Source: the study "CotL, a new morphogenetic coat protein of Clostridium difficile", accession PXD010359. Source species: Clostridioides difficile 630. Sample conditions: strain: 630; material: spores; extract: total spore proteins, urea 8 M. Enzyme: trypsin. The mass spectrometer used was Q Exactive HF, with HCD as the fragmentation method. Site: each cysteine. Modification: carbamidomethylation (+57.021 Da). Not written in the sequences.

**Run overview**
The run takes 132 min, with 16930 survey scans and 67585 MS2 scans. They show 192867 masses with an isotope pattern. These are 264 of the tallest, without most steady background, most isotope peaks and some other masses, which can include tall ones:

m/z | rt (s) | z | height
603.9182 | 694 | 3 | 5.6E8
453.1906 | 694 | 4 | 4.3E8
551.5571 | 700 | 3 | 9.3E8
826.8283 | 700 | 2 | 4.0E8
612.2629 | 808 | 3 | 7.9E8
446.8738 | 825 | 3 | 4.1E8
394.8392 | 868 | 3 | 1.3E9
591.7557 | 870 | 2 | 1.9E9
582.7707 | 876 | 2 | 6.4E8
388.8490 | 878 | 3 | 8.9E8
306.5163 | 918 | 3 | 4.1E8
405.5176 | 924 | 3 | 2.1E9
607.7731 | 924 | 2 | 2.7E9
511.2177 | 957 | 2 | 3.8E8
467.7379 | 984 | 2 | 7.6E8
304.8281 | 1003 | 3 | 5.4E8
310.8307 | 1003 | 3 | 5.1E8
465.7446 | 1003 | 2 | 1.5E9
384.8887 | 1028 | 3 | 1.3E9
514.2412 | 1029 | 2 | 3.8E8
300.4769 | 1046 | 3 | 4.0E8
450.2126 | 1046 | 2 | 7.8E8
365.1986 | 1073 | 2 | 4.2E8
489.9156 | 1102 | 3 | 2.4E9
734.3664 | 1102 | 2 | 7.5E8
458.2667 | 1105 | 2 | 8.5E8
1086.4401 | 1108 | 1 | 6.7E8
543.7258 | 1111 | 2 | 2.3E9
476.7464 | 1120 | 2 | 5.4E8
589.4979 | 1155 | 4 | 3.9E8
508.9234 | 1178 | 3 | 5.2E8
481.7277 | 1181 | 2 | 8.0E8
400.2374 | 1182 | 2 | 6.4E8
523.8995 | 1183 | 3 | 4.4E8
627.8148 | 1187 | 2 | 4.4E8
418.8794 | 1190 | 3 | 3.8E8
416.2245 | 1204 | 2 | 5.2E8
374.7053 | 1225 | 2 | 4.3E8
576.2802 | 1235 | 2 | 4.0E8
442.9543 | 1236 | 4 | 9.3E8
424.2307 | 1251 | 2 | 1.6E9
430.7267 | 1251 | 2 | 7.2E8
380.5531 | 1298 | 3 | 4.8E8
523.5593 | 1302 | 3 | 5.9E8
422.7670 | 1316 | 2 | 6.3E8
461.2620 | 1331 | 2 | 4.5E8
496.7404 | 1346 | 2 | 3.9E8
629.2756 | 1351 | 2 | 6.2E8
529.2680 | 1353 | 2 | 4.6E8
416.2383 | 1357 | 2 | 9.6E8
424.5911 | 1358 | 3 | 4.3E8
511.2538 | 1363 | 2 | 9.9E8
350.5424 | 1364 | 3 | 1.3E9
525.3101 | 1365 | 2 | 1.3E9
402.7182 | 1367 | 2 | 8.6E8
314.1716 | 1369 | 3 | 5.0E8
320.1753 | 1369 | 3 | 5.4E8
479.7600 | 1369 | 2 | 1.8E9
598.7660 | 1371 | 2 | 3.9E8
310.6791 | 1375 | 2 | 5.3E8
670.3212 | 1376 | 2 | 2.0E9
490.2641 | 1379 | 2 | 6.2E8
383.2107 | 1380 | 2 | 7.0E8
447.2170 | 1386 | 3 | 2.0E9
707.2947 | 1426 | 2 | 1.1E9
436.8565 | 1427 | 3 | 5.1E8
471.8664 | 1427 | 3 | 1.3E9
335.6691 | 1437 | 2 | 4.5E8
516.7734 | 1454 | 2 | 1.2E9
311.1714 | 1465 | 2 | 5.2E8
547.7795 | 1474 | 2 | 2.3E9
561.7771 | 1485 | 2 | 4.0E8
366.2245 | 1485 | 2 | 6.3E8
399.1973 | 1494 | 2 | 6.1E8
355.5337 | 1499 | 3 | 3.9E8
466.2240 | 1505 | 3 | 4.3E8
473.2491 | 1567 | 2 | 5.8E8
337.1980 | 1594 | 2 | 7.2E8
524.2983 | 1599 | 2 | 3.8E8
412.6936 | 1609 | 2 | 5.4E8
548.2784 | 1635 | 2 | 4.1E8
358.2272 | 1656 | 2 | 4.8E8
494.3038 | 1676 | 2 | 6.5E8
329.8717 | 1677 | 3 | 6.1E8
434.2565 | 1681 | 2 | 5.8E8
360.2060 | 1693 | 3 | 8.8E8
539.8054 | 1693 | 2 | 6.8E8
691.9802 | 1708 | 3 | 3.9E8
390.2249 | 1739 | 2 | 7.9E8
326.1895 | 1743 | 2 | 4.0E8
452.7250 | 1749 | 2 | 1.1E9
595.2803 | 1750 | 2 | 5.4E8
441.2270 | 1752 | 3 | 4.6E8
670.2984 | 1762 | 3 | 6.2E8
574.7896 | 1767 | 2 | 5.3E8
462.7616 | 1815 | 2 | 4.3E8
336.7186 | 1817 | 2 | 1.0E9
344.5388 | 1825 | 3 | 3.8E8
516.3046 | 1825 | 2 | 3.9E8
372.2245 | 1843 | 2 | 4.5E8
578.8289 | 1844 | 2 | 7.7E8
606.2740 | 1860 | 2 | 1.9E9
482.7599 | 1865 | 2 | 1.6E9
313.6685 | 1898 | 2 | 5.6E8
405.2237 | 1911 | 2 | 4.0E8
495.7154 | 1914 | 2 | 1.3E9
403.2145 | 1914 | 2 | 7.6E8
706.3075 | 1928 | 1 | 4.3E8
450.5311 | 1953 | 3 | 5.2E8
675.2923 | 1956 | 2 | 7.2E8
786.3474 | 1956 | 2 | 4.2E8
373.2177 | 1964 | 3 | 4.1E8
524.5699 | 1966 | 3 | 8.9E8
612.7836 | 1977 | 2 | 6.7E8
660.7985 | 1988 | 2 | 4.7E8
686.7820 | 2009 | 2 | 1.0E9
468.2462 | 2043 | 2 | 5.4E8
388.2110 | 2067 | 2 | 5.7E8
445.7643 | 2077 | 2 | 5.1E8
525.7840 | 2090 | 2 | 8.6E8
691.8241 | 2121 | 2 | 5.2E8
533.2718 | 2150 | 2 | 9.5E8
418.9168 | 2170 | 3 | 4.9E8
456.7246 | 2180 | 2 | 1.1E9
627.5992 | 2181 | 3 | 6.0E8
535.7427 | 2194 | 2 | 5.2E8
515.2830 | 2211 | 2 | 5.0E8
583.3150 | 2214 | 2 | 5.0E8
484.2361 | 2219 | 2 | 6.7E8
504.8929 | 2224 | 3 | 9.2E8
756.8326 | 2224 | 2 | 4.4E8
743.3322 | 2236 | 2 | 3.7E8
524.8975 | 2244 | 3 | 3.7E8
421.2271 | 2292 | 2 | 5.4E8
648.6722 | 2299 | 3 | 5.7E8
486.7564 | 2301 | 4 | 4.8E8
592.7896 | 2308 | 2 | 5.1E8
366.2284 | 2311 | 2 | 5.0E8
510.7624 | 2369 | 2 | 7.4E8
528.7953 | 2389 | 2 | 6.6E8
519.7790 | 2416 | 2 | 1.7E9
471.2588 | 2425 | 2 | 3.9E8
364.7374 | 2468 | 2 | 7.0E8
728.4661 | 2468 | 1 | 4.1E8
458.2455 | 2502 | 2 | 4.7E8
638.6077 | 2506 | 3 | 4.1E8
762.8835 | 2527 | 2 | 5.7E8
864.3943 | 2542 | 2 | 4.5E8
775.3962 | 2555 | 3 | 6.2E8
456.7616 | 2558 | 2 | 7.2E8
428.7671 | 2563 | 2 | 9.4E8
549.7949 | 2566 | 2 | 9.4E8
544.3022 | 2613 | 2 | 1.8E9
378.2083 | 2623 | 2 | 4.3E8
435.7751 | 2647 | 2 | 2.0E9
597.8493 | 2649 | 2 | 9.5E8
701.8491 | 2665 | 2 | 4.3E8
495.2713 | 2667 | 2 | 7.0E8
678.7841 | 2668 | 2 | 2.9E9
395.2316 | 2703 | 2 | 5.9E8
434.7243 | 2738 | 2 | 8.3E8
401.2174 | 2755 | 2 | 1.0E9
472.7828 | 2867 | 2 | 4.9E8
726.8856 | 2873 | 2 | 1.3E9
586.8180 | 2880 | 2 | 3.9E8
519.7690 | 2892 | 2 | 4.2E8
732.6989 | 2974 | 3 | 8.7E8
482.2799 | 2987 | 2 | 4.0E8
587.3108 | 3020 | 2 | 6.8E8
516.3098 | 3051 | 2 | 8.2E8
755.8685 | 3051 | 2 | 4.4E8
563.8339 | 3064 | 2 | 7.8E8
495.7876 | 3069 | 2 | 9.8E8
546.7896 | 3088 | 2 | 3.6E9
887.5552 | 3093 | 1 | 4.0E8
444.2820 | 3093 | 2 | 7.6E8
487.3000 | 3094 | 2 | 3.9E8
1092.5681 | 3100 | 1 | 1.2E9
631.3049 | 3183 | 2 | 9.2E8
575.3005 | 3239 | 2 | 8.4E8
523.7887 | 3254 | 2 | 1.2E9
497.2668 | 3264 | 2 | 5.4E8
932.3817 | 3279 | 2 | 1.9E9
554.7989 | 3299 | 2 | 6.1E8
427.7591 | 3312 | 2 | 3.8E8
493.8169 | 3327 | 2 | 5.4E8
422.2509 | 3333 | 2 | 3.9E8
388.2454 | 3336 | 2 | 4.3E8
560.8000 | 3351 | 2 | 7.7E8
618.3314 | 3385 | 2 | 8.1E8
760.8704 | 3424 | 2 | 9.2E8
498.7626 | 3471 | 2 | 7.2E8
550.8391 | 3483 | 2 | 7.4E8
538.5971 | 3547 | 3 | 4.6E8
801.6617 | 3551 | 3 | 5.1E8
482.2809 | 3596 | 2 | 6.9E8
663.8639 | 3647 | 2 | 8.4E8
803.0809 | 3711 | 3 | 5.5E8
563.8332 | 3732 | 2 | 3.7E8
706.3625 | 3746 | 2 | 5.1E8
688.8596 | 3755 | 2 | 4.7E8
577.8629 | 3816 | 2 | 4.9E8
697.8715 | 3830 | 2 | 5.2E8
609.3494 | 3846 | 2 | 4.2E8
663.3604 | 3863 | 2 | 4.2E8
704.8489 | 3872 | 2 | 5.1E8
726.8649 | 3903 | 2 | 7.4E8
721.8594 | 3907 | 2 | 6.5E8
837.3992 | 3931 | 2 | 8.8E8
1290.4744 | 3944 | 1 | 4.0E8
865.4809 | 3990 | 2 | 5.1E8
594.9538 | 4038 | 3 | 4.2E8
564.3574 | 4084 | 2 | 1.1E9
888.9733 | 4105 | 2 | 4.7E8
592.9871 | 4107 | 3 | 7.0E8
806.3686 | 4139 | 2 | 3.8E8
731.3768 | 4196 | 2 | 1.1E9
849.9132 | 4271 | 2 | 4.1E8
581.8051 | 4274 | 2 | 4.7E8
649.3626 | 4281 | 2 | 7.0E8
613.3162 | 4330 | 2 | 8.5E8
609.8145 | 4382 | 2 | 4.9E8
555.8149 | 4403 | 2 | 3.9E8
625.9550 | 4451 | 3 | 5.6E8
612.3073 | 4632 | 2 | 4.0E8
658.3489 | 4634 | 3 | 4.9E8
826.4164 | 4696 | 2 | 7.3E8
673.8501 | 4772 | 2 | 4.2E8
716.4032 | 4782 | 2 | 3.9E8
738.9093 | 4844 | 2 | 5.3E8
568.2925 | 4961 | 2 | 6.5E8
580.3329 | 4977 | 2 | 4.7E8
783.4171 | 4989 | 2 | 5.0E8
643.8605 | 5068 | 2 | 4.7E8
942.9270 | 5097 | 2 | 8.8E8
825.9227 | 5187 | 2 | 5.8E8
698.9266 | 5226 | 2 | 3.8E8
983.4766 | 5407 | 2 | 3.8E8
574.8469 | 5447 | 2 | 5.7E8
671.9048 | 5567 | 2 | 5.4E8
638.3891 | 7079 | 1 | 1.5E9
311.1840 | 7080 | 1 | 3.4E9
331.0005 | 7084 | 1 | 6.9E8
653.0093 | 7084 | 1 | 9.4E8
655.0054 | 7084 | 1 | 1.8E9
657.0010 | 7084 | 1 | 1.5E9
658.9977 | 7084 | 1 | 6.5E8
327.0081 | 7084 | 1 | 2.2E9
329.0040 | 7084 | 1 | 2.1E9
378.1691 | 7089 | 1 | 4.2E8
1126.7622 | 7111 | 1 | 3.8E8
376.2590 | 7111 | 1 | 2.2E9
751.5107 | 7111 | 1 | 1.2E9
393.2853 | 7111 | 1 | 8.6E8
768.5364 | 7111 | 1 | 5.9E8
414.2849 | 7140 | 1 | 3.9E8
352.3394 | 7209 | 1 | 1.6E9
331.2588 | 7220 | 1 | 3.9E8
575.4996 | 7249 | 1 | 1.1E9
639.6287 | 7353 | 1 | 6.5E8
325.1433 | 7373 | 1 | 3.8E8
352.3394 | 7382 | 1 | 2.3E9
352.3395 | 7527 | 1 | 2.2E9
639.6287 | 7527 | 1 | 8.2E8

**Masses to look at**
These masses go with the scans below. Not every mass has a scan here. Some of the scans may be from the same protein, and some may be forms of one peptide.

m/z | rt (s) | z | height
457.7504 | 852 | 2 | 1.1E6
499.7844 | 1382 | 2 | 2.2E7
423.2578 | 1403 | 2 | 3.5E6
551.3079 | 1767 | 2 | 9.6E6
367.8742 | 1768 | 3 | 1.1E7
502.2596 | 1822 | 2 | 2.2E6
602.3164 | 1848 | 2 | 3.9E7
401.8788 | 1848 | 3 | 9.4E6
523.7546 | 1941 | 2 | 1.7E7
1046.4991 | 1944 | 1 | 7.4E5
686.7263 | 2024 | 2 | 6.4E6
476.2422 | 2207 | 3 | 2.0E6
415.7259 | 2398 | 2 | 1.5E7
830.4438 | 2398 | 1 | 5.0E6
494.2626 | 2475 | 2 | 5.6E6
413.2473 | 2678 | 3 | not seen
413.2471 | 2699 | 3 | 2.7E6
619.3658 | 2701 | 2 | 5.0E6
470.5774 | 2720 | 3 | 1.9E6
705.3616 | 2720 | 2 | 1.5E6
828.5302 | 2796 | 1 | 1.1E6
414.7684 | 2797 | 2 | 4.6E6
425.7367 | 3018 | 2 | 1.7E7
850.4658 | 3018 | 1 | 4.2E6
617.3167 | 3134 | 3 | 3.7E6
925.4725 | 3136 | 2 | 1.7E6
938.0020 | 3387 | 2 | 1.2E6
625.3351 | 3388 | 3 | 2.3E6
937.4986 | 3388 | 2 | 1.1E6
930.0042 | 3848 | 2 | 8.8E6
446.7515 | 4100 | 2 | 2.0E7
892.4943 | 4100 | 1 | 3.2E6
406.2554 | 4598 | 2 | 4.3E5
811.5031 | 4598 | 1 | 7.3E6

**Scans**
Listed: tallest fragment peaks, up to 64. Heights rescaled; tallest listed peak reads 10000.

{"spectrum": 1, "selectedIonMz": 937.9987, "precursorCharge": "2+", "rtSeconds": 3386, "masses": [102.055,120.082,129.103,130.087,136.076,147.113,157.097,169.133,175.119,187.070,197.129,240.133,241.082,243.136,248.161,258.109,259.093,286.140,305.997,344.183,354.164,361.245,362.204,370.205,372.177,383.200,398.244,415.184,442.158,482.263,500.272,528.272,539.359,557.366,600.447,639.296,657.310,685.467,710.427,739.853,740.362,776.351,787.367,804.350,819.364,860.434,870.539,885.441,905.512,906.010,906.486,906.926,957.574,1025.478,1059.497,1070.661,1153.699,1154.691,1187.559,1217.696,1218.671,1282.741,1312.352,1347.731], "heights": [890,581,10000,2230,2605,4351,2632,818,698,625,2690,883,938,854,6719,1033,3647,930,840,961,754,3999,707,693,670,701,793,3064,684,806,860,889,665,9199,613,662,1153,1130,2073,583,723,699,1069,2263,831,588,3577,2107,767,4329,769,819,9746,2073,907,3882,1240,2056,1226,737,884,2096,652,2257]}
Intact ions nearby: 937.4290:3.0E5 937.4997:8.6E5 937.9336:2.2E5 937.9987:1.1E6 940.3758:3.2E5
Sequence: GVEELEM[+15.9949]ISGQKPVITK at M+1
Estimated probability: 0.99
Peak annotations: 102.055 = imm E, 129.103 = a2, 130.087 = y1-NH3, 147.113 = y1, 157.097 = b2, 169.133 = internal PV-CO, 197.129 = internal PV, 241.082 = internal EE-H2O, 243.136 = internal EL, 248.161 = y2, 259.093 = internal EE, 286.140 = b3, 354.164 = internal EEL-H2O, 361.245 = y3, 372.177 = internal EEL, 415.184 = b4, 500.272 = a5, 528.272 = b5, 539.359 = y5-H2O, 557.366 = y5, 639.296 = b6-H2O, 657.310 = b6, 685.467 = y6, 776.351 = a7, 804.350 = b7, 870.539 = y8, 957.574 = y9, 1070.661 = y10, 1153.699 = y11-CH4SO, 1217.696 = y11, 1282.741 = y12-CH4SO

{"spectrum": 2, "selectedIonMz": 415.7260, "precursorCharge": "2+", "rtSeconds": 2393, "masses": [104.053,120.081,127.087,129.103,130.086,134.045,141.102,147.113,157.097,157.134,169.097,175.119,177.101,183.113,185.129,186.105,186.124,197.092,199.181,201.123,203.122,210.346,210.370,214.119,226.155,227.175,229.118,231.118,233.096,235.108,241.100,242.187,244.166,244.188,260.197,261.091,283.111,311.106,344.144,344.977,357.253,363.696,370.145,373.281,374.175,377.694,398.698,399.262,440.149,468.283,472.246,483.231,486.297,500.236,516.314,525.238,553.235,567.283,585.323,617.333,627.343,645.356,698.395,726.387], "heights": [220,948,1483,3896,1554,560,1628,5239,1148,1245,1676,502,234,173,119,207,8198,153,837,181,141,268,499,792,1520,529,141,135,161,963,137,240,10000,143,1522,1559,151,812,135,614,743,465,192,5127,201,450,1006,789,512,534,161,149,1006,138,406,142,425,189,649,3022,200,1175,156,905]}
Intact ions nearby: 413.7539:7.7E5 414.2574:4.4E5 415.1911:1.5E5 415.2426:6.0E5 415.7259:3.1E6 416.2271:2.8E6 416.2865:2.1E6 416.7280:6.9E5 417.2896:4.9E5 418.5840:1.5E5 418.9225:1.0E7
Sequence: NVMEIPK
Estimated probability: 0.99
Peak annotations: 104.053 = imm M, 129.103 = y1-H2O, 130.086 = y1-NH3, 147.113 = y1, 186.124 = a2, 197.092 = b2-NH3, 203.122 = internal VM-CO, 214.119 = b2, 226.155 = y2-H2O, 231.118 = internal VM, 233.096 = internal ME-CO, 244.166 = y2, 261.091 = internal ME, 357.253 = y3, 374.175 = internal MEI, 468.283 = y4-H2O, 486.297 = y4, 617.333 = y5, 698.395 = y6-H2O

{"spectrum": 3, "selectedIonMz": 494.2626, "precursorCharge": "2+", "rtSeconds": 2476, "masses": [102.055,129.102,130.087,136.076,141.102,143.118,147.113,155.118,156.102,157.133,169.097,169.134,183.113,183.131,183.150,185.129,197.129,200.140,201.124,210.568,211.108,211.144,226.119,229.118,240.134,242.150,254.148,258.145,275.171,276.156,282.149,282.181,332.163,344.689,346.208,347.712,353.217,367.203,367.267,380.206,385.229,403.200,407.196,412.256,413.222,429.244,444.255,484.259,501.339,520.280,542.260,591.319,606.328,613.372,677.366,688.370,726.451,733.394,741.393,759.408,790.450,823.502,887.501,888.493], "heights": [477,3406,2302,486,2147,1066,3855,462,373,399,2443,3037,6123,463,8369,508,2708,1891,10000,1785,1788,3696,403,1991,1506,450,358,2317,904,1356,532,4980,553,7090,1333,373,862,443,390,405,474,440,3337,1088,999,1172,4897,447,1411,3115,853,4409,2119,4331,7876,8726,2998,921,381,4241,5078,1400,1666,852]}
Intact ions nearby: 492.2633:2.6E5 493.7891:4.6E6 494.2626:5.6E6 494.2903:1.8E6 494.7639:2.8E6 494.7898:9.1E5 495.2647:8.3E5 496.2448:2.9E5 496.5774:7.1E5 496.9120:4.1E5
Sequence: EVAPALMEK
Estimated probability: 0.99
Peak annotations: 102.055 = a1, 129.102 = y1-H2O, 130.087 = y1-NH3, 147.113 = y1, 201.124 = a2, 211.108 = b2-H2O, 229.118 = b2, 240.134 = internal APA, 258.145 = y2-H2O, 276.156 = y2, 282.149 = b3-H2O, 282.181 = internal PAL, 344.689 = y6++, 353.217 = internal APAL, 380.206 = y7++, 407.196 = y3, 413.222 = internal PALM, 520.280 = y4, 591.319 = y5, 688.370 = y6, 741.393 = y7-H2O, 759.408 = y7
Further peaks fit a co-eluting peptide: VPLAIM[+15.9949]AQK [z=2] - 197.129 = b2, 275.171 = y2, 346.208 = y3, 606.328 = y5, 677.366 = y6, 790.450 = y7, 887.501 = y8

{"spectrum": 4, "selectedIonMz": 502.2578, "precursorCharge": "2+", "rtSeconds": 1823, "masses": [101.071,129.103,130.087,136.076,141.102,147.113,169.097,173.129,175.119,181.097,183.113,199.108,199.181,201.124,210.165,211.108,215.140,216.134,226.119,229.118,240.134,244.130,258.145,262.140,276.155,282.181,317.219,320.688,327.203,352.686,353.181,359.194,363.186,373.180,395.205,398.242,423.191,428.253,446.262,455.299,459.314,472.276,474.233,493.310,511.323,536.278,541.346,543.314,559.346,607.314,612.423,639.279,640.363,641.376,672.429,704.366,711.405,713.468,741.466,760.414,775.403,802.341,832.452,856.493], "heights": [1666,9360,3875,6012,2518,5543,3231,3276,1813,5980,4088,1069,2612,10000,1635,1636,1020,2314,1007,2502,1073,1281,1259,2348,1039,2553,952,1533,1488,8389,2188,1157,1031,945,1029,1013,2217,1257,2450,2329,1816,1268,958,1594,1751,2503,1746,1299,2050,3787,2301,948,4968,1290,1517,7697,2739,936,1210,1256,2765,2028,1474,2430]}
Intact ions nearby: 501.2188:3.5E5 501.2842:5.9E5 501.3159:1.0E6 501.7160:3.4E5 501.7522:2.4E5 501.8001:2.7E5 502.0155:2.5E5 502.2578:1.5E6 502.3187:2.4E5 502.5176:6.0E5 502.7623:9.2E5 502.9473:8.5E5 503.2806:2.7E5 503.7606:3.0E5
Relative to scan 3, the neutral mass is about 15.99 Da heavier. Shared peaks include scan 3's b2, y1 and y2. Moved by the same mass, divided by the ion's charge: scan 3's y3 to 423.191, y4 to 536.278, y5 to 607.314, y6 to 704.366, y6++ to 352.686.
Sequence: EVAPALM[+15.9949]EK
Estimated probability: 0.99
Peak annotations: 129.103 = y1-H2O, 130.087 = y1-NH3, 147.113 = y1, 201.124 = a2, 211.108 = b2-H2O, 229.118 = b2, 240.134 = internal APA, 258.145 = y2-H2O, 276.155 = y2, 282.181 = internal PAL, 320.688 = y6-CH4SO++, 352.686 = y6++, 359.194 = y3-CH4SO, 423.191 = y3, 472.276 = y4-CH4SO, 536.278 = y4, 543.314 = y5-CH4SO, 607.314 = y5, 640.363 = y6-CH4SO, 704.366 = y6, 711.405 = y7-CH4SO, 775.403 = y7

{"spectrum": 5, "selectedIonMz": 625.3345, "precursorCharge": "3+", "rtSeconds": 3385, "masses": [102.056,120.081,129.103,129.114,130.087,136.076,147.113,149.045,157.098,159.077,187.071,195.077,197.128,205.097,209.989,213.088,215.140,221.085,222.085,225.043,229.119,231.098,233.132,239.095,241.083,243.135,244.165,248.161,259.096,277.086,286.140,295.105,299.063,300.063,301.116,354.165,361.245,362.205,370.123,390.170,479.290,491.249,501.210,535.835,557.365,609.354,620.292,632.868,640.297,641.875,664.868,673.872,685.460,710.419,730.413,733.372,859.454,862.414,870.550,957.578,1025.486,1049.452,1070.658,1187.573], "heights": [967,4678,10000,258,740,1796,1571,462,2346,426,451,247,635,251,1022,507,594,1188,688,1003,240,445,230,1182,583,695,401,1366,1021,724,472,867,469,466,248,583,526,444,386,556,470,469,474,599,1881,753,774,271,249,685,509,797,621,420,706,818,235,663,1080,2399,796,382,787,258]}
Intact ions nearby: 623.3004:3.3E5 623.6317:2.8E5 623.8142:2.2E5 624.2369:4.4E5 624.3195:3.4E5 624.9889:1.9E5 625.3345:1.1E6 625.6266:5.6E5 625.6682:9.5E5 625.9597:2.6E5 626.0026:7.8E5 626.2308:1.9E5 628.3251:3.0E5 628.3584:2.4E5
Sequence: GVEELEM[+15.9949]ISGQKPVITK
Estimated probability: 0.99
Peak annotations: 102.056 = imm E, 129.103 = a2, 130.087 = y1-NH3, 147.113 = y1, 157.098 = b2, 197.128 = internal PV, 215.140 = internal IT, 229.119 = internal VE, 243.135 = internal EL, 248.161 = y2, 277.086 = internal EM[+15.9949], 286.140 = b3, 361.245 = y3, 390.170 = internal LEM[+15.9949], 479.290 = y9++, 535.835 = y10++, 557.365 = y5, 609.354 = y11++, 641.875 = y12-CH4SO++, 664.868 = y12-H2O++, 673.872 = y12++, 685.460 = y6, 730.413 = y13++, 859.454 = y15++, 870.550 = y8, 957.578 = y9, 1070.658 = y10

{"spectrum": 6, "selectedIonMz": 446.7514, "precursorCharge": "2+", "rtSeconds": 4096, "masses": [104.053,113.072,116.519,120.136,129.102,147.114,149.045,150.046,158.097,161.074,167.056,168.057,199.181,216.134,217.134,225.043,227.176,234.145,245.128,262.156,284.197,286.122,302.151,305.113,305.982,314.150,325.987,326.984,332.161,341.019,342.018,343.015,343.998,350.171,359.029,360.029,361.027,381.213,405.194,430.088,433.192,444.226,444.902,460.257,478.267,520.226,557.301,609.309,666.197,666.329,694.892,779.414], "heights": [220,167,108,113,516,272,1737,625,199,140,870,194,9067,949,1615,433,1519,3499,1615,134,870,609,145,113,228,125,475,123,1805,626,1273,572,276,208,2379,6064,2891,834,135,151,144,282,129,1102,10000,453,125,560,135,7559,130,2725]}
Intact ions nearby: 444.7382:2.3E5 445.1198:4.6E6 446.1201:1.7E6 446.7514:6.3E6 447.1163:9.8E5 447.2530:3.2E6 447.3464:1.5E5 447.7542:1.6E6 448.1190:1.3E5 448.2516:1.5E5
Sequence: LLGMPFSK
Estimated probability: 0.99
Peak annotations: 104.053 = imm M, 129.102 = y1-H2O, 147.114 = y1, 199.181 = a2, 216.134 = y2-H2O, 217.134 = internal PF-CO, 227.176 = b2, 234.145 = y2, 245.128 = internal PF, 284.197 = b3, 286.122 = internal GMP, 314.150 = internal PFS-H2O, 332.161 = internal PFS, 381.213 = y3, 433.192 = internal GMPF, 460.257 = y4-H2O, 478.267 = y4, 609.309 = y5, 666.329 = y6, 779.414 = y7

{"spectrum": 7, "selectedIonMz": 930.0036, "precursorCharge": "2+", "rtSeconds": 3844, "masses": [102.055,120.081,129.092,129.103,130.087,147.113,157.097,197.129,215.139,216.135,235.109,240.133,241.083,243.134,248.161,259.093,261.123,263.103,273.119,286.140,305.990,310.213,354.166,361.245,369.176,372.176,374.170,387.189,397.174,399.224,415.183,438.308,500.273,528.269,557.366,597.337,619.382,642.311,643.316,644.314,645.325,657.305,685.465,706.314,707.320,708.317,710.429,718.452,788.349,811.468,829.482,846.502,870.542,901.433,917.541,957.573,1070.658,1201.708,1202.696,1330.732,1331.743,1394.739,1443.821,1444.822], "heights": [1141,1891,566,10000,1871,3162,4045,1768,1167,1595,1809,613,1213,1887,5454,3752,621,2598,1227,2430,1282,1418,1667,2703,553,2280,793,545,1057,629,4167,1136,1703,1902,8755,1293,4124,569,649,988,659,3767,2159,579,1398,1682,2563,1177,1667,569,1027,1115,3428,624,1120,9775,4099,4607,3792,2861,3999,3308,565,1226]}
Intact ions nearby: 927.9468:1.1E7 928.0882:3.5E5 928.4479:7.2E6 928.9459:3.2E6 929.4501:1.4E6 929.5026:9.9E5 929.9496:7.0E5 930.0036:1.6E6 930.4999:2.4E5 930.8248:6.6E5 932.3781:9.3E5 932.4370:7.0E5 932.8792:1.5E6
Sequence: GVEELEMISGQKPVITK at M+1
Estimated probability: 0.99
Peak annotations: 102.055 = imm E, 129.103 = a2, 130.087 = y1-NH3, 147.113 = y1, 157.097 = b2, 197.129 = internal PV, 215.139 = internal IT, 241.083 = internal EE-H2O, 243.134 = internal EL, 248.161 = y2, 259.093 = internal EE, 273.119 = internal SGQ, 286.140 = b3, 310.213 = internal PVI, 354.166 = internal EEL-H2O, 361.245 = y3, 372.176 = internal EEL, 387.189 = a4, 397.174 = b4-H2O, 415.183 = b4, 438.308 = internal KPVI, 500.273 = a5, 528.269 = b5, 557.366 = y5, 657.305 = b6, 685.465 = y6, 788.349 = b7, 870.542 = y8, 901.433 = b8, 957.573 = y9, 1070.658 = y10, 1201.708 = y11, 1330.732 = y12, 1331.743 = y12 M+1, 1443.821 = y13, 1444.822 = y13 M+1

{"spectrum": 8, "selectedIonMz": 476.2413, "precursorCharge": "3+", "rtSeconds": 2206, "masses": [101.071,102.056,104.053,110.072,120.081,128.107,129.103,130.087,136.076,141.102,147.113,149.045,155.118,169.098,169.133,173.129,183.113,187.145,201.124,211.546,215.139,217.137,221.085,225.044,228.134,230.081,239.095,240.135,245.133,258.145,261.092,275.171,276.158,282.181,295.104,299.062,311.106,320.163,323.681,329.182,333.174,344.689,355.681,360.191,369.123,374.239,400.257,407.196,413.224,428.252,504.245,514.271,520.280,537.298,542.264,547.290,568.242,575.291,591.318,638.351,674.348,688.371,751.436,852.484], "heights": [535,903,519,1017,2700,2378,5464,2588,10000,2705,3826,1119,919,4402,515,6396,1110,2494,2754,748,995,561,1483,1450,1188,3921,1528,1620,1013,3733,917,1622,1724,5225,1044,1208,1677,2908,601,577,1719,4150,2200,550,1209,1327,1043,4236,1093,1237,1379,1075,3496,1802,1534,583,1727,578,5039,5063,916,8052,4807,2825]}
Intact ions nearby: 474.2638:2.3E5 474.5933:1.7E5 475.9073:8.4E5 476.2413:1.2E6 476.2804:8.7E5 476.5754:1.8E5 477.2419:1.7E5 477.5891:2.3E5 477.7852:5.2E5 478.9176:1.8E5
Sequence: YM[+15.9949]KEVAPALMEK at M+1
Estimated probability: 0.99
Peak annotations: 102.056 = imm E, 104.053 = imm M, 129.103 = y1-H2O, 130.087 = y1-NH3, 136.076 = imm Y, 147.113 = y1, 240.135 = internal APA, 258.145 = y2-H2O, 276.158 = y2, 282.181 = internal PAL, 311.106 = b2, 344.689 = y6++, 407.196 = y3, 413.224 = internal PALM, 428.252 = internal KEVA, 504.245 = b4-CH4SO, 520.280 = y4, 542.264 = internal PALME, 568.242 = b4, 591.318 = y5, 674.348 = b6-CH4SO, 688.371 = y6

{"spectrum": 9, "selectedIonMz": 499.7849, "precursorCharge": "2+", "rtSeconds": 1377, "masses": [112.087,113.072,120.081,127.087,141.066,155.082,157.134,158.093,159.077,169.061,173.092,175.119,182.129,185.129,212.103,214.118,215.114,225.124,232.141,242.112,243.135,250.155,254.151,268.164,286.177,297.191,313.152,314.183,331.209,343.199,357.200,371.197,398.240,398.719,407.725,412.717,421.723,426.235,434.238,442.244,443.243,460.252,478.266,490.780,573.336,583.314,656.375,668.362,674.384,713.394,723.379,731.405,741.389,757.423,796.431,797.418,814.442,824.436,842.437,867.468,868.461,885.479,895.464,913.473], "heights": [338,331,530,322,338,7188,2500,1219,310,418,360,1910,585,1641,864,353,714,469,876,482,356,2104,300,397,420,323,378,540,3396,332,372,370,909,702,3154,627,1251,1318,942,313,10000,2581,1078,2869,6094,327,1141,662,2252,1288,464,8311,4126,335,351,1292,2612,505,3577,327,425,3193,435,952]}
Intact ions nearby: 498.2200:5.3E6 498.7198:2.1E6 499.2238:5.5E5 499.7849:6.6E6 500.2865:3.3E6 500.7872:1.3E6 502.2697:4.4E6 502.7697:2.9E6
Sequence: no peptide assigned

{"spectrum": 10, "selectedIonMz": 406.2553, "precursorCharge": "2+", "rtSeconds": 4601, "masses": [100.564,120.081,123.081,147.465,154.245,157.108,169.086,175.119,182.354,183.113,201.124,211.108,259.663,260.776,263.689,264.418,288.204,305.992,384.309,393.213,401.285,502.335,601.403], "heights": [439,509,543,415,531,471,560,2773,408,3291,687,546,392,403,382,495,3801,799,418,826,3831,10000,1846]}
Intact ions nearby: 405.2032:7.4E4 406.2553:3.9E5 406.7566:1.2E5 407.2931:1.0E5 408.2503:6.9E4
Sequence: [-17.0265]-QVVTILR
Estimated probability: 0.99
Peak annotations: 157.108 = y1-H2O, 175.119 = y1, 183.113 = a2, 201.124 = internal VT, 211.108 = b2, 288.204 = y2, 393.213 = b4-H2O, 401.285 = y3, 502.335 = y4, 601.403 = y5

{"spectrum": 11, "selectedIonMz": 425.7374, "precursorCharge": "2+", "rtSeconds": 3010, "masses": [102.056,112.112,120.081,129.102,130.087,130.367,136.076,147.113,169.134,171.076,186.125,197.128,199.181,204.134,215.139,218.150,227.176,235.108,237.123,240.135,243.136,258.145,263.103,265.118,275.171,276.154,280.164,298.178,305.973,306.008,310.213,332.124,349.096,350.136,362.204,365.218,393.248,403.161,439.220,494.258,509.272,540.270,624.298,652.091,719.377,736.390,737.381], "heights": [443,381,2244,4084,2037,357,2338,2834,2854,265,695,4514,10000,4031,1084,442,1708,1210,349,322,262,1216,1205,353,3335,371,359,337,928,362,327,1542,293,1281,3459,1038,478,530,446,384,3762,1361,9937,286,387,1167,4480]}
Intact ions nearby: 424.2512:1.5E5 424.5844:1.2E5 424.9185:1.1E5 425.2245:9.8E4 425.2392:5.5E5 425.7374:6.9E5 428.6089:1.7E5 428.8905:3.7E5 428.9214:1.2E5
Sequence: LLDFSAGK
Estimated probability: 0.99
Peak annotations: 120.081 = imm F, 129.102 = y1-H2O, 130.087 = y1-NH3, 147.113 = y1, 186.125 = y2-H2O, 199.181 = a2, 204.134 = y2, 227.176 = b2, 235.108 = internal FS, 258.145 = y3-NH3, 263.103 = internal DF, 275.171 = y3, 332.124 = internal DFS-H2O, 350.136 = internal DFS, 362.204 = y4, 509.272 = y5, 624.298 = y6, 719.377 = y7-H2O, 737.381 = y7

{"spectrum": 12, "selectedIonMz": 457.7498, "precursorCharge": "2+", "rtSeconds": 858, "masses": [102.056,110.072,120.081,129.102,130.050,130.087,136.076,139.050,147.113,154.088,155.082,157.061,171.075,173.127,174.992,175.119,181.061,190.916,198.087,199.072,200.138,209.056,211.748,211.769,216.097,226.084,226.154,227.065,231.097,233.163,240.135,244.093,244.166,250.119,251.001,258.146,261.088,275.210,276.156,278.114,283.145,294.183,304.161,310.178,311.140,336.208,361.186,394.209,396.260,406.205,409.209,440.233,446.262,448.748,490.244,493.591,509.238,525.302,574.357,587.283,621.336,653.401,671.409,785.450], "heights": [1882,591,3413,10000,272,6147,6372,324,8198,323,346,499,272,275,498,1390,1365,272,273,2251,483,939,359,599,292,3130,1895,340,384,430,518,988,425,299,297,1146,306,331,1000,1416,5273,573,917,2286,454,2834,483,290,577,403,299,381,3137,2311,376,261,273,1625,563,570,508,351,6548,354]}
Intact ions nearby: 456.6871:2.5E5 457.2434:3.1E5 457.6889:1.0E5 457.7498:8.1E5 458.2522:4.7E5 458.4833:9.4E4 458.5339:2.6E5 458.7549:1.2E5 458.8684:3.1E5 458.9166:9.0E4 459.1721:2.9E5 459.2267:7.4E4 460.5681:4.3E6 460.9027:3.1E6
Sequence: ENPKGLEK
Estimated probability: 0.98
Peak annotations: 102.056 = a1, 129.102 = y1-H2O, 130.087 = y1-NH3, 147.113 = y1, 216.097 = a2, 226.084 = b2-H2O, 226.154 = internal PK, 227.065 = b2-NH3, 244.093 = b2, 258.146 = y2-H2O, 276.156 = y2, 336.208 = y6++, 396.260 = internal PKGL, 446.262 = y4, 448.748 = parent-H2O++, 509.238 = b5-NH3, 525.302 = internal PKGLE, 574.357 = y5, 621.336 = b6-H2O, 653.401 = y6-H2O, 671.409 = y6, 785.450 = y7

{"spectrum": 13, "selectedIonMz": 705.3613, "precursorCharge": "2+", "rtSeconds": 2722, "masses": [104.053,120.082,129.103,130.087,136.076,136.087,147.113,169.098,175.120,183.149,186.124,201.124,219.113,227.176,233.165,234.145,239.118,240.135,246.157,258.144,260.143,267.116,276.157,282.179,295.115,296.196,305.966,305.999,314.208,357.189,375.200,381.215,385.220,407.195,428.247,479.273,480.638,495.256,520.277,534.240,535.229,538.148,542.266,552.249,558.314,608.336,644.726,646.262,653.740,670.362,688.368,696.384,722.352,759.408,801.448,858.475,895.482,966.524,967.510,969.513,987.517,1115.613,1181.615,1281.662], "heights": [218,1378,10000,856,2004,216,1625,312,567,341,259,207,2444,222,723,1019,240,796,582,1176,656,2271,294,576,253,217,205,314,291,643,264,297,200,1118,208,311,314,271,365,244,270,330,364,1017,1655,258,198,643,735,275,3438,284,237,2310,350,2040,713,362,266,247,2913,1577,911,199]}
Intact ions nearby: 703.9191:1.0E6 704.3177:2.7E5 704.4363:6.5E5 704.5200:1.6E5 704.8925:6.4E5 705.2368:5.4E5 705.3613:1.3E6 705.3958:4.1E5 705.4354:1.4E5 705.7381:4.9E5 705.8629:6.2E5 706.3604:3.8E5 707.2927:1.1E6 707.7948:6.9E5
Relative to scan 3, this peptide measures about 422.20 Da heavier. The peaks in common include that scan's y1, y2, y3, y4, y6 and y7.
Sequence: YMKEVAPALMEK
Estimated probability: 0.99
Peak annotations: 104.053 = imm M, 129.103 = y1-H2O, 130.087 = y1-NH3, 136.076 = imm Y, 147.113 = y1, 169.098 = internal AP, 240.135 = internal APA, 258.144 = y2-H2O, 260.143 = internal MK, 267.116 = a2, 276.157 = y2, 282.179 = internal PAL, 295.115 = b2, 407.195 = y3, 428.247 = internal KEVA, 520.277 = y4, 534.240 = b4-H2O, 535.229 = b4-NH3, 542.266 = internal PALME, 552.249 = b4, 558.314 = y10++, 670.362 = y6-H2O, 688.368 = y6, 722.352 = b6, 759.408 = y7, 858.475 = y8, 969.513 = y9-H2O, 987.517 = y9, 1115.613 = y10

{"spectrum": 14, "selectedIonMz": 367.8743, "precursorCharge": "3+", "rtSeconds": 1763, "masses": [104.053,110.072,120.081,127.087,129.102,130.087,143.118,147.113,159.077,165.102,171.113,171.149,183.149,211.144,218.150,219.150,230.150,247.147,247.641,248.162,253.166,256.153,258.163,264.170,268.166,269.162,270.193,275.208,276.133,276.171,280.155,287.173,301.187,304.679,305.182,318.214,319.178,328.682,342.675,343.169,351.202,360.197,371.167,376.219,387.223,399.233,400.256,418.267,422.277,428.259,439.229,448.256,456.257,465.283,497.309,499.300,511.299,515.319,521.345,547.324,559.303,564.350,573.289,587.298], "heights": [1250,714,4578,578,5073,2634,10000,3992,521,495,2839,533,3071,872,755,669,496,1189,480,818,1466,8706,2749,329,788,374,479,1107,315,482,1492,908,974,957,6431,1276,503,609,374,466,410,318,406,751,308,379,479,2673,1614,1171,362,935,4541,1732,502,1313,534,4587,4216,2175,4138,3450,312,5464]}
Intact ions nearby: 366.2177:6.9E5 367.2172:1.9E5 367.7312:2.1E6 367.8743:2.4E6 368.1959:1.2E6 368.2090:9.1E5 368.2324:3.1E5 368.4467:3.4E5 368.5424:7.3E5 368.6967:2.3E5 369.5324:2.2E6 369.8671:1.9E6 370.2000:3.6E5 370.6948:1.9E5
Sequence: LREGMPIGTK
Estimated probability: 0.99
Peak annotations: 104.053 = imm M, 127.087 = b2-NH3++, 129.102 = y1-H2O, 130.087 = y1-NH3, 147.113 = y1, 230.150 = y2-H2O, 248.162 = y2, 253.166 = b2-NH3, 258.163 = y5++, 268.166 = internal PIG, 270.193 = b2, 287.173 = y3-H2O, 305.182 = y3, 342.675 = b6++, 399.233 = b3, 400.256 = y4-H2O, 418.267 = y4, 428.259 = a4, 439.229 = b4-NH3, 456.257 = b4, 497.309 = y5-H2O, 515.319 = y5, 559.303 = a5, 587.298 = b5

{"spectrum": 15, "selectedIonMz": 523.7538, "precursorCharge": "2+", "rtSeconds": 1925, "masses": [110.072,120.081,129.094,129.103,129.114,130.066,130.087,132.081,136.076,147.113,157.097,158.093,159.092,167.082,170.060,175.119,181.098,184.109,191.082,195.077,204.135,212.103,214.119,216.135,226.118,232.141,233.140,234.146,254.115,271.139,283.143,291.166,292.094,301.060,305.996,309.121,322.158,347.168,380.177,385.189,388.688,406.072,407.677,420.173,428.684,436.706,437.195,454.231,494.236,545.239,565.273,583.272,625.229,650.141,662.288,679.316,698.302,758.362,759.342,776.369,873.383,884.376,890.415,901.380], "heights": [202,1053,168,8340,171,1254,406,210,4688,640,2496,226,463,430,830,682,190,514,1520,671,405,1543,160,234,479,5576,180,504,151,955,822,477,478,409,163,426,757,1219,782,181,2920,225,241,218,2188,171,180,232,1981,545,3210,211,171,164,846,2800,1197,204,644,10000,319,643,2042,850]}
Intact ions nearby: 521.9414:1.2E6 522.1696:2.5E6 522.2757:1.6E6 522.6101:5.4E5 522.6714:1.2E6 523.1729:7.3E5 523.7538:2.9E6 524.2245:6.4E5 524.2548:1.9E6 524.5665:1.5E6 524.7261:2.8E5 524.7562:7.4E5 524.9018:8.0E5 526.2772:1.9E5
Sequence: GVNPNAFDGR
Estimated probability: 0.99
Peak annotations: 120.081 = imm F, 129.103 = a2, 129.114 = imm R, 157.097 = b2, 158.093 = y1-NH3, 175.119 = y1, 184.109 = internal NP-CO, 212.103 = internal NP, 214.119 = internal VN, 232.141 = y2, 254.115 = b3-NH3, 271.139 = b3, 283.143 = y5++, 347.168 = y3, 380.177 = y7-NH3++, 388.688 = y7++, 436.706 = y8-H2O++, 437.195 = y8-NH3++, 494.236 = y4, 545.239 = internal PNAFD, 565.273 = y5, 662.288 = y6-NH3, 679.316 = y6, 758.362 = y7-H2O, 759.342 = y7-NH3, 776.369 = y7, 873.383 = y8-NH3, 890.415 = y8

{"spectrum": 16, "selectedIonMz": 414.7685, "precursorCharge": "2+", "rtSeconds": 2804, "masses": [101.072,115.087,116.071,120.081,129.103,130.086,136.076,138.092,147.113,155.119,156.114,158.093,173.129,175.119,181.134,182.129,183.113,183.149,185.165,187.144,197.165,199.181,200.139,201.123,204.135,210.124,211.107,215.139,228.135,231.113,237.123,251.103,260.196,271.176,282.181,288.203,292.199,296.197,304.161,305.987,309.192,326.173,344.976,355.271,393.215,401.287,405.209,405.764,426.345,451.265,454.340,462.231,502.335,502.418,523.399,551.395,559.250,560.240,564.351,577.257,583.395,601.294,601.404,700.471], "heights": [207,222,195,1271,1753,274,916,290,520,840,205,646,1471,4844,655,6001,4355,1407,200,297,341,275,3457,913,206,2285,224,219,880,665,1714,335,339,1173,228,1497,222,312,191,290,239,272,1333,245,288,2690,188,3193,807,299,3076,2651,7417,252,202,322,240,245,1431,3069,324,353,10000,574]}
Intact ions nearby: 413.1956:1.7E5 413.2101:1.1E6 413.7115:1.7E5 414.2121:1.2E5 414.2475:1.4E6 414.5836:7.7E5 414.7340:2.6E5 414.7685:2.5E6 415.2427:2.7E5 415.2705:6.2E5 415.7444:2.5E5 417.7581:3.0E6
Compared with scan 10, this peptide measures about 17.03 Da heavier. Recurring here: that scan's y1, y2, y3, y4 and y5. Moved by the same mass: scan 10's b2 to 228.135.
Sequence: QVVTILR
Estimated probability: 0.99
Peak annotations: 101.072 = a1, 158.093 = y1-NH3, 173.129 = internal VT-CO, 175.119 = y1, 183.113 = internal VT-H2O, 187.144 = internal TI-CO, 200.139 = a2, 201.123 = internal VT, 210.124 = b2-H2O, 211.107 = b2-NH3, 215.139 = internal TI, 228.135 = b2, 271.176 = y2-NH3, 288.203 = y2, 292.199 = y5-H2O++, 309.192 = b3-H2O, 401.287 = y3, 405.764 = parent-H2O++, 502.335 = y4, 583.395 = y5-H2O, 601.404 = y5, 700.471 = y6
Further peaks fit a co-eluting peptide: KILVPIDGTER [z=3] - 304.161 = y2, 355.271 = b3, 405.209 = y3, 454.340 = b4, 462.231 = y4, 551.395 = b5, 577.257 = y5

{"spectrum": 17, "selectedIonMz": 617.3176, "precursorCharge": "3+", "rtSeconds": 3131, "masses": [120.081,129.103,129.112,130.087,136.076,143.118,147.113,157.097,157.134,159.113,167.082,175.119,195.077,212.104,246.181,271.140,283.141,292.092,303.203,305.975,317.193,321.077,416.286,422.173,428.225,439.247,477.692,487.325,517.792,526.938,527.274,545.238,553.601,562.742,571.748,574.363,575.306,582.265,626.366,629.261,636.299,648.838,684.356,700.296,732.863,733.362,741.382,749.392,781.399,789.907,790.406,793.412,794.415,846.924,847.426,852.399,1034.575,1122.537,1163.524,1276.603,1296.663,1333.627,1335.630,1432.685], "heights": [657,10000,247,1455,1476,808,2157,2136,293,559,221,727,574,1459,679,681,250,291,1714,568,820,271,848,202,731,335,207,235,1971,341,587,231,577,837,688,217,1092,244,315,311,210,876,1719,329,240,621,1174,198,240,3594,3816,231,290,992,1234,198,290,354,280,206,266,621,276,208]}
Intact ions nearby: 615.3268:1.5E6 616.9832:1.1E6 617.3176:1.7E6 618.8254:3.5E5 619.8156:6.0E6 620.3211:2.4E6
Sequence: GVNPNAFDGRGNYALGVK at M+1
Estimated probability: 0.99
Peak annotations: 120.081 = imm F, 129.103 = a2, 130.087 = y1-NH3, 136.076 = imm Y, 147.113 = y1, 157.097 = b2, 212.104 = internal NP, 246.181 = y2, 271.140 = b3, 283.141 = internal PNA, 303.203 = y3, 416.286 = y4, 487.325 = y5, 517.792 = y10++, 526.938 = y15+++, 527.274 = y15+++ M+1, 545.238 = internal PNAFD, 575.306 = y11++, 648.838 = y12++, 684.356 = y13++, 732.863 = y14-NH3++, 733.362 = y14-NH3++ M+1, 741.382 = y14++, 781.399 = y15-NH3++, 789.907 = y15++, 790.406 = y15++ M+1, 846.924 = y16++, 847.426 = y16++ M+1, 1034.575 = y10, 1296.663 = y12

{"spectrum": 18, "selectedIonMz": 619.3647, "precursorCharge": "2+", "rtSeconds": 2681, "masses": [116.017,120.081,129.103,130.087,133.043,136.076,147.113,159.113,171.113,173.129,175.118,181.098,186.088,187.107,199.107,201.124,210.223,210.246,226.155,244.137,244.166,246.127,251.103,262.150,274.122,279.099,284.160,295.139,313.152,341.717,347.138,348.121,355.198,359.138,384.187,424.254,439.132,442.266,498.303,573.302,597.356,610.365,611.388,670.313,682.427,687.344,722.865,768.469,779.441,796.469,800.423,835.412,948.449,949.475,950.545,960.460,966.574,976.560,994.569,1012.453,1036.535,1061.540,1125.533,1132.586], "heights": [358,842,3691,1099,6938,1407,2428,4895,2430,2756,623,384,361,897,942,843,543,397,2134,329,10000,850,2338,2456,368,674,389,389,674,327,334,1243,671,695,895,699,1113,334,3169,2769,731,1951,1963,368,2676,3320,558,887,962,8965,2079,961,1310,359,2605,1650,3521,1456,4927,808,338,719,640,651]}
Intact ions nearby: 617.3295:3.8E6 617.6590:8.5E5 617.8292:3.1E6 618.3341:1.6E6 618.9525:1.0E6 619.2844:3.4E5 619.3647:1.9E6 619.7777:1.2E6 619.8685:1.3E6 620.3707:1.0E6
Sequence: RLIDIANPTPK
Estimated probability: 0.99
Peak annotations: 129.103 = y1-H2O, 130.087 = y1-NH3, 147.113 = y1, 226.155 = y2-H2O, 244.166 = y2, 295.139 = internal NPT-H2O, 313.152 = internal NPT, 341.717 = b6++, 384.187 = internal ANPT, 424.254 = y4-H2O, 442.266 = y4, 498.303 = b4, 610.365 = parent-H2O++, 611.388 = b5, 682.427 = b6, 768.469 = a7, 779.441 = b7-NH3, 796.469 = b7, 966.574 = a9, 976.560 = b9-H2O, 994.569 = b9

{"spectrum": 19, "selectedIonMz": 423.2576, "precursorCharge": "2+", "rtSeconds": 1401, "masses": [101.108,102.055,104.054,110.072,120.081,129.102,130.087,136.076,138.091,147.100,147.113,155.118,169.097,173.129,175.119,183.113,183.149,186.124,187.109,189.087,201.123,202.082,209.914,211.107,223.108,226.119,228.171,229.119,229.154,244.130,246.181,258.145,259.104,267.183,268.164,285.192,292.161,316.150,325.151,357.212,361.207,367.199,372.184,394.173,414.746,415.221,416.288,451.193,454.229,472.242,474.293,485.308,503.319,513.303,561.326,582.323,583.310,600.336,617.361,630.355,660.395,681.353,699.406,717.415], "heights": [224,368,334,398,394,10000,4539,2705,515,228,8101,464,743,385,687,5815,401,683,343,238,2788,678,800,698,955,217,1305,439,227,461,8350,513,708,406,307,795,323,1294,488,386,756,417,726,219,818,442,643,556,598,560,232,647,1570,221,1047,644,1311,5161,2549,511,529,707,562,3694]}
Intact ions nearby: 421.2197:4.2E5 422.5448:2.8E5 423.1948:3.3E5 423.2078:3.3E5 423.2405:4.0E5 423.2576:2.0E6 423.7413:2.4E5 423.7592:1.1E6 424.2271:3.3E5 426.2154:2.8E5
Sequence: KEKDVVK
Estimated probability: 0.30
Runners-up: KIDKDVK (0.25)
More than one sequence is compatible with the scan.
Peak annotations, assuming the first: 101.108 = a1, 102.055 = imm E, 129.102 = y1-H2O, 130.087 = y1-NH3, 147.113 = y1, 228.171 = y2-H2O, 229.154 = y2-NH3, 244.130 = internal KD, 246.181 = y2, 258.145 = b2, 292.161 = b5-NH3++, 414.746 = parent-NH3++, 472.242 = internal EKDV, 582.323 = b5-H2O, 583.310 = b5-NH3, 600.336 = b5, 699.406 = b6, 717.415 = y6

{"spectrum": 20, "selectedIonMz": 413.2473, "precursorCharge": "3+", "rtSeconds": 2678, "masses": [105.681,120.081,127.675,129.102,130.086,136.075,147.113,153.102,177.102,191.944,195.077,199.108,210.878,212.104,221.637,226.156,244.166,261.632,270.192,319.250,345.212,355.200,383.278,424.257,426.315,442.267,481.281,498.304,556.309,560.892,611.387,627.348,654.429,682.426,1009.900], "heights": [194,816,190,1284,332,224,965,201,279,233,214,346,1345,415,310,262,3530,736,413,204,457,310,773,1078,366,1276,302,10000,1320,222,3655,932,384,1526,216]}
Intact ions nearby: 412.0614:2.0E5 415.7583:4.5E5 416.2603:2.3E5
Same neutral mass as scan 18, at another charge and at about the same time. Shared peaks include scan 18's b4, b5, b6, y1, y2 and y4.
Sequence: RLIDIANPTPK
Estimated probability: 0.99
Peak annotations: 129.102 = y1-H2O, 130.086 = y1-NH3, 147.113 = y1, 199.108 = internal PT, 212.104 = internal NP, 221.637 = y4++, 226.156 = y2-H2O, 244.166 = y2, 270.192 = b2, 345.212 = y3, 383.278 = b3, 424.257 = y4-H2O, 442.267 = y4, 481.281 = b4-NH3, 498.304 = b4, 556.309 = y5, 611.387 = b5, 627.348 = y6, 654.429 = a6, 682.426 = b6

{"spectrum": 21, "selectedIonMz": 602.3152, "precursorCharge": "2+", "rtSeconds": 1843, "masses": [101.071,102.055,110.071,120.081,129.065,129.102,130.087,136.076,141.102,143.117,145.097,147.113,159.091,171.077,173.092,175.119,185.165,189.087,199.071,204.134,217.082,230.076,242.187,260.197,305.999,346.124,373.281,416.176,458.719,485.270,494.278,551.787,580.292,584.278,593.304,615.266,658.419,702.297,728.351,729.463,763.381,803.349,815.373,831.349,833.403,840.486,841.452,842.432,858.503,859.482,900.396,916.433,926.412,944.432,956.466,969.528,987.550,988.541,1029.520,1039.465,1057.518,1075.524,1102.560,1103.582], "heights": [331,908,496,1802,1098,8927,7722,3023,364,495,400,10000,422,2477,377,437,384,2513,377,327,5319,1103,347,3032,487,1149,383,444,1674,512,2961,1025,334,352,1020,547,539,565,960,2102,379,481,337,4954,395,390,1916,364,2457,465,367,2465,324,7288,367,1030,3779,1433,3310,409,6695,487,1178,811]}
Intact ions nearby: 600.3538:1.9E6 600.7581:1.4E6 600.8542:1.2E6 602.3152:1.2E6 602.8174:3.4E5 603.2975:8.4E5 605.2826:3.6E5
Sequence: TDEEARELLK
Estimated probability: 0.99
Peak annotations: 102.055 = imm E, 129.102 = y1-H2O, 130.087 = y1-NH3, 147.113 = y1, 189.087 = a2, 199.071 = b2-H2O, 217.082 = b2, 242.187 = y2-H2O, 260.197 = y2, 346.124 = b3, 373.281 = y3, 416.176 = b7++, 485.270 = y8-H2O++, 494.278 = y8++, 551.787 = y9++, 593.304 = parent-H2O++, 658.419 = y5, 702.297 = b6, 729.463 = y6, 803.349 = a7, 831.349 = b7, 840.486 = y7-H2O, 858.503 = y7, 916.433 = a8, 926.412 = b8-H2O, 944.432 = b8, 969.528 = y8-H2O, 987.550 = y8, 1029.520 = a9, 1057.518 = b9, 1102.560 = y9

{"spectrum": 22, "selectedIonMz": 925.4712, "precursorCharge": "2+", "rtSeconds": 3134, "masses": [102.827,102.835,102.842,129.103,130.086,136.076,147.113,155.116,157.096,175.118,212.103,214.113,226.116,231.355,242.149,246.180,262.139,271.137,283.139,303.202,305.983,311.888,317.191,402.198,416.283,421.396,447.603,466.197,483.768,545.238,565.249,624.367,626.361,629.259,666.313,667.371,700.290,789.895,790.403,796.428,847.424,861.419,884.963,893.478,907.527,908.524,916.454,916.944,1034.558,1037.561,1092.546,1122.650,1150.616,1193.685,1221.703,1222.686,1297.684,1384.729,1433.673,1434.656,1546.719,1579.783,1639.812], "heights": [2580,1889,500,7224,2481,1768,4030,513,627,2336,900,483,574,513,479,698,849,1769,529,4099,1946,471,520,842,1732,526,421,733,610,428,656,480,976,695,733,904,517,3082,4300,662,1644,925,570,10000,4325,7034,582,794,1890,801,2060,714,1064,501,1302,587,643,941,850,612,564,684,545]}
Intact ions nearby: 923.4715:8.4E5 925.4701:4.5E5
Sequence: GVNPNAFDGRGNYALGVK at M+1
Estimated probability: 0.85
Peak annotations: 129.103 = a2, 130.086 = y1-NH3, 136.076 = imm Y, 147.113 = y1, 157.096 = b2, 242.149 = internal ALG, 246.180 = y2, 271.137 = b3, 283.139 = internal PNA, 303.202 = y3, 416.283 = y4, 789.895 = y15++, 790.403 = y15++ M+1, 916.454 = parent-NH3++, 1034.558 = y10, 1433.673 = b14, 1546.719 = b15

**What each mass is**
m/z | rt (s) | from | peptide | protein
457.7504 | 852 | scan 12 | ENPKGLEK | rplE
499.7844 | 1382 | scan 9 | unassigned | -
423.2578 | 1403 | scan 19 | KEKDVVK (only a guess) | -
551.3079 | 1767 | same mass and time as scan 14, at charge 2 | LREGMPIGTK | rplE
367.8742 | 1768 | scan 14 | LREGMPIGTK | rplE
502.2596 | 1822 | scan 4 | EVAPALM[+15.9949]EK | rplE
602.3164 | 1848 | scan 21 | TDEEARELLK | rplE
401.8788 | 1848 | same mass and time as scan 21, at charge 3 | TDEEARELLK | rplE
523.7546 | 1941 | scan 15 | GVNPNAFDGR | rplE
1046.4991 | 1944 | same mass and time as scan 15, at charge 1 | GVNPNAFDGR | rplE
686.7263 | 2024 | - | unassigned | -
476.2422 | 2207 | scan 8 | YM[+15.9949]KEVAPALMEK at M+1 | rplE
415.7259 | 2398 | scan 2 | NVMEIPK | rplE
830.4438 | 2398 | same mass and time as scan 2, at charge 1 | NVMEIPK | rplE
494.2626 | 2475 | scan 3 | EVAPALMEK | rplE
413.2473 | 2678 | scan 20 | RLIDIANPTPK | rpsJ
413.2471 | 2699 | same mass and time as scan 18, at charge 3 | RLIDIANPTPK | rpsJ
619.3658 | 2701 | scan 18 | RLIDIANPTPK | rpsJ
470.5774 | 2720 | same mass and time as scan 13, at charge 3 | YMKEVAPALMEK | rplE
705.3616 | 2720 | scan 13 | YMKEVAPALMEK | rplE
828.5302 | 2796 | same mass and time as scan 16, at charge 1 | QVVTILR | rpsJ
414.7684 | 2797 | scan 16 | QVVTILR | rpsJ
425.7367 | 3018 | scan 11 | LLDFSAGK | rpsJ
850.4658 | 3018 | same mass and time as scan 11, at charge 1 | LLDFSAGK | rpsJ
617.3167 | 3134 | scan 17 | GVNPNAFDGRGNYALGVK at M+1 | rplE
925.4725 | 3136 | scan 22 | GVNPNAFDGRGNYALGVK at M+1 | rplE
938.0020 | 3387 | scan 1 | GVEELEM[+15.9949]ISGQKPVITK at M+1 | rplE
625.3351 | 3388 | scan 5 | GVEELEM[+15.9949]ISGQKPVITK | rplE
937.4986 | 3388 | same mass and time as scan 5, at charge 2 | GVEELEM[+15.9949]ISGQKPVITK | rplE
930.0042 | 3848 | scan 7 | GVEELEMISGQKPVITK at M+1 | rplE
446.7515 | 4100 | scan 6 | LLGMPFSK | rplE
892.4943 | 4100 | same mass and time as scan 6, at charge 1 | LLGMPFSK | rplE
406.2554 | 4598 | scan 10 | [-17.0265]-QVVTILR | rpsJ
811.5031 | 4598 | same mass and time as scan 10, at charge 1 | [-17.0265]-QVVTILR | rpsJ

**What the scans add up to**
- Scans 1, 2, 3, 4, 5, 6, 7, 8, 12, 13, 14, 15, 17, 21 and 22: 10 peptides of Large ribosomal subunit protein uL5 (rplE, Q18CH2). These scans cover residues 9-20, 25-31, 46-70, 80-89, 117-134 and 163-180 of its 180 residues.
- Scans 10, 11, 16, 18 and 20: 3 peptides of Small ribosomal subunit protein uS10 (rpsJ, Q18CF6). These scans cover residues 18-25, 48-54 and 73-83 of its 103 residues.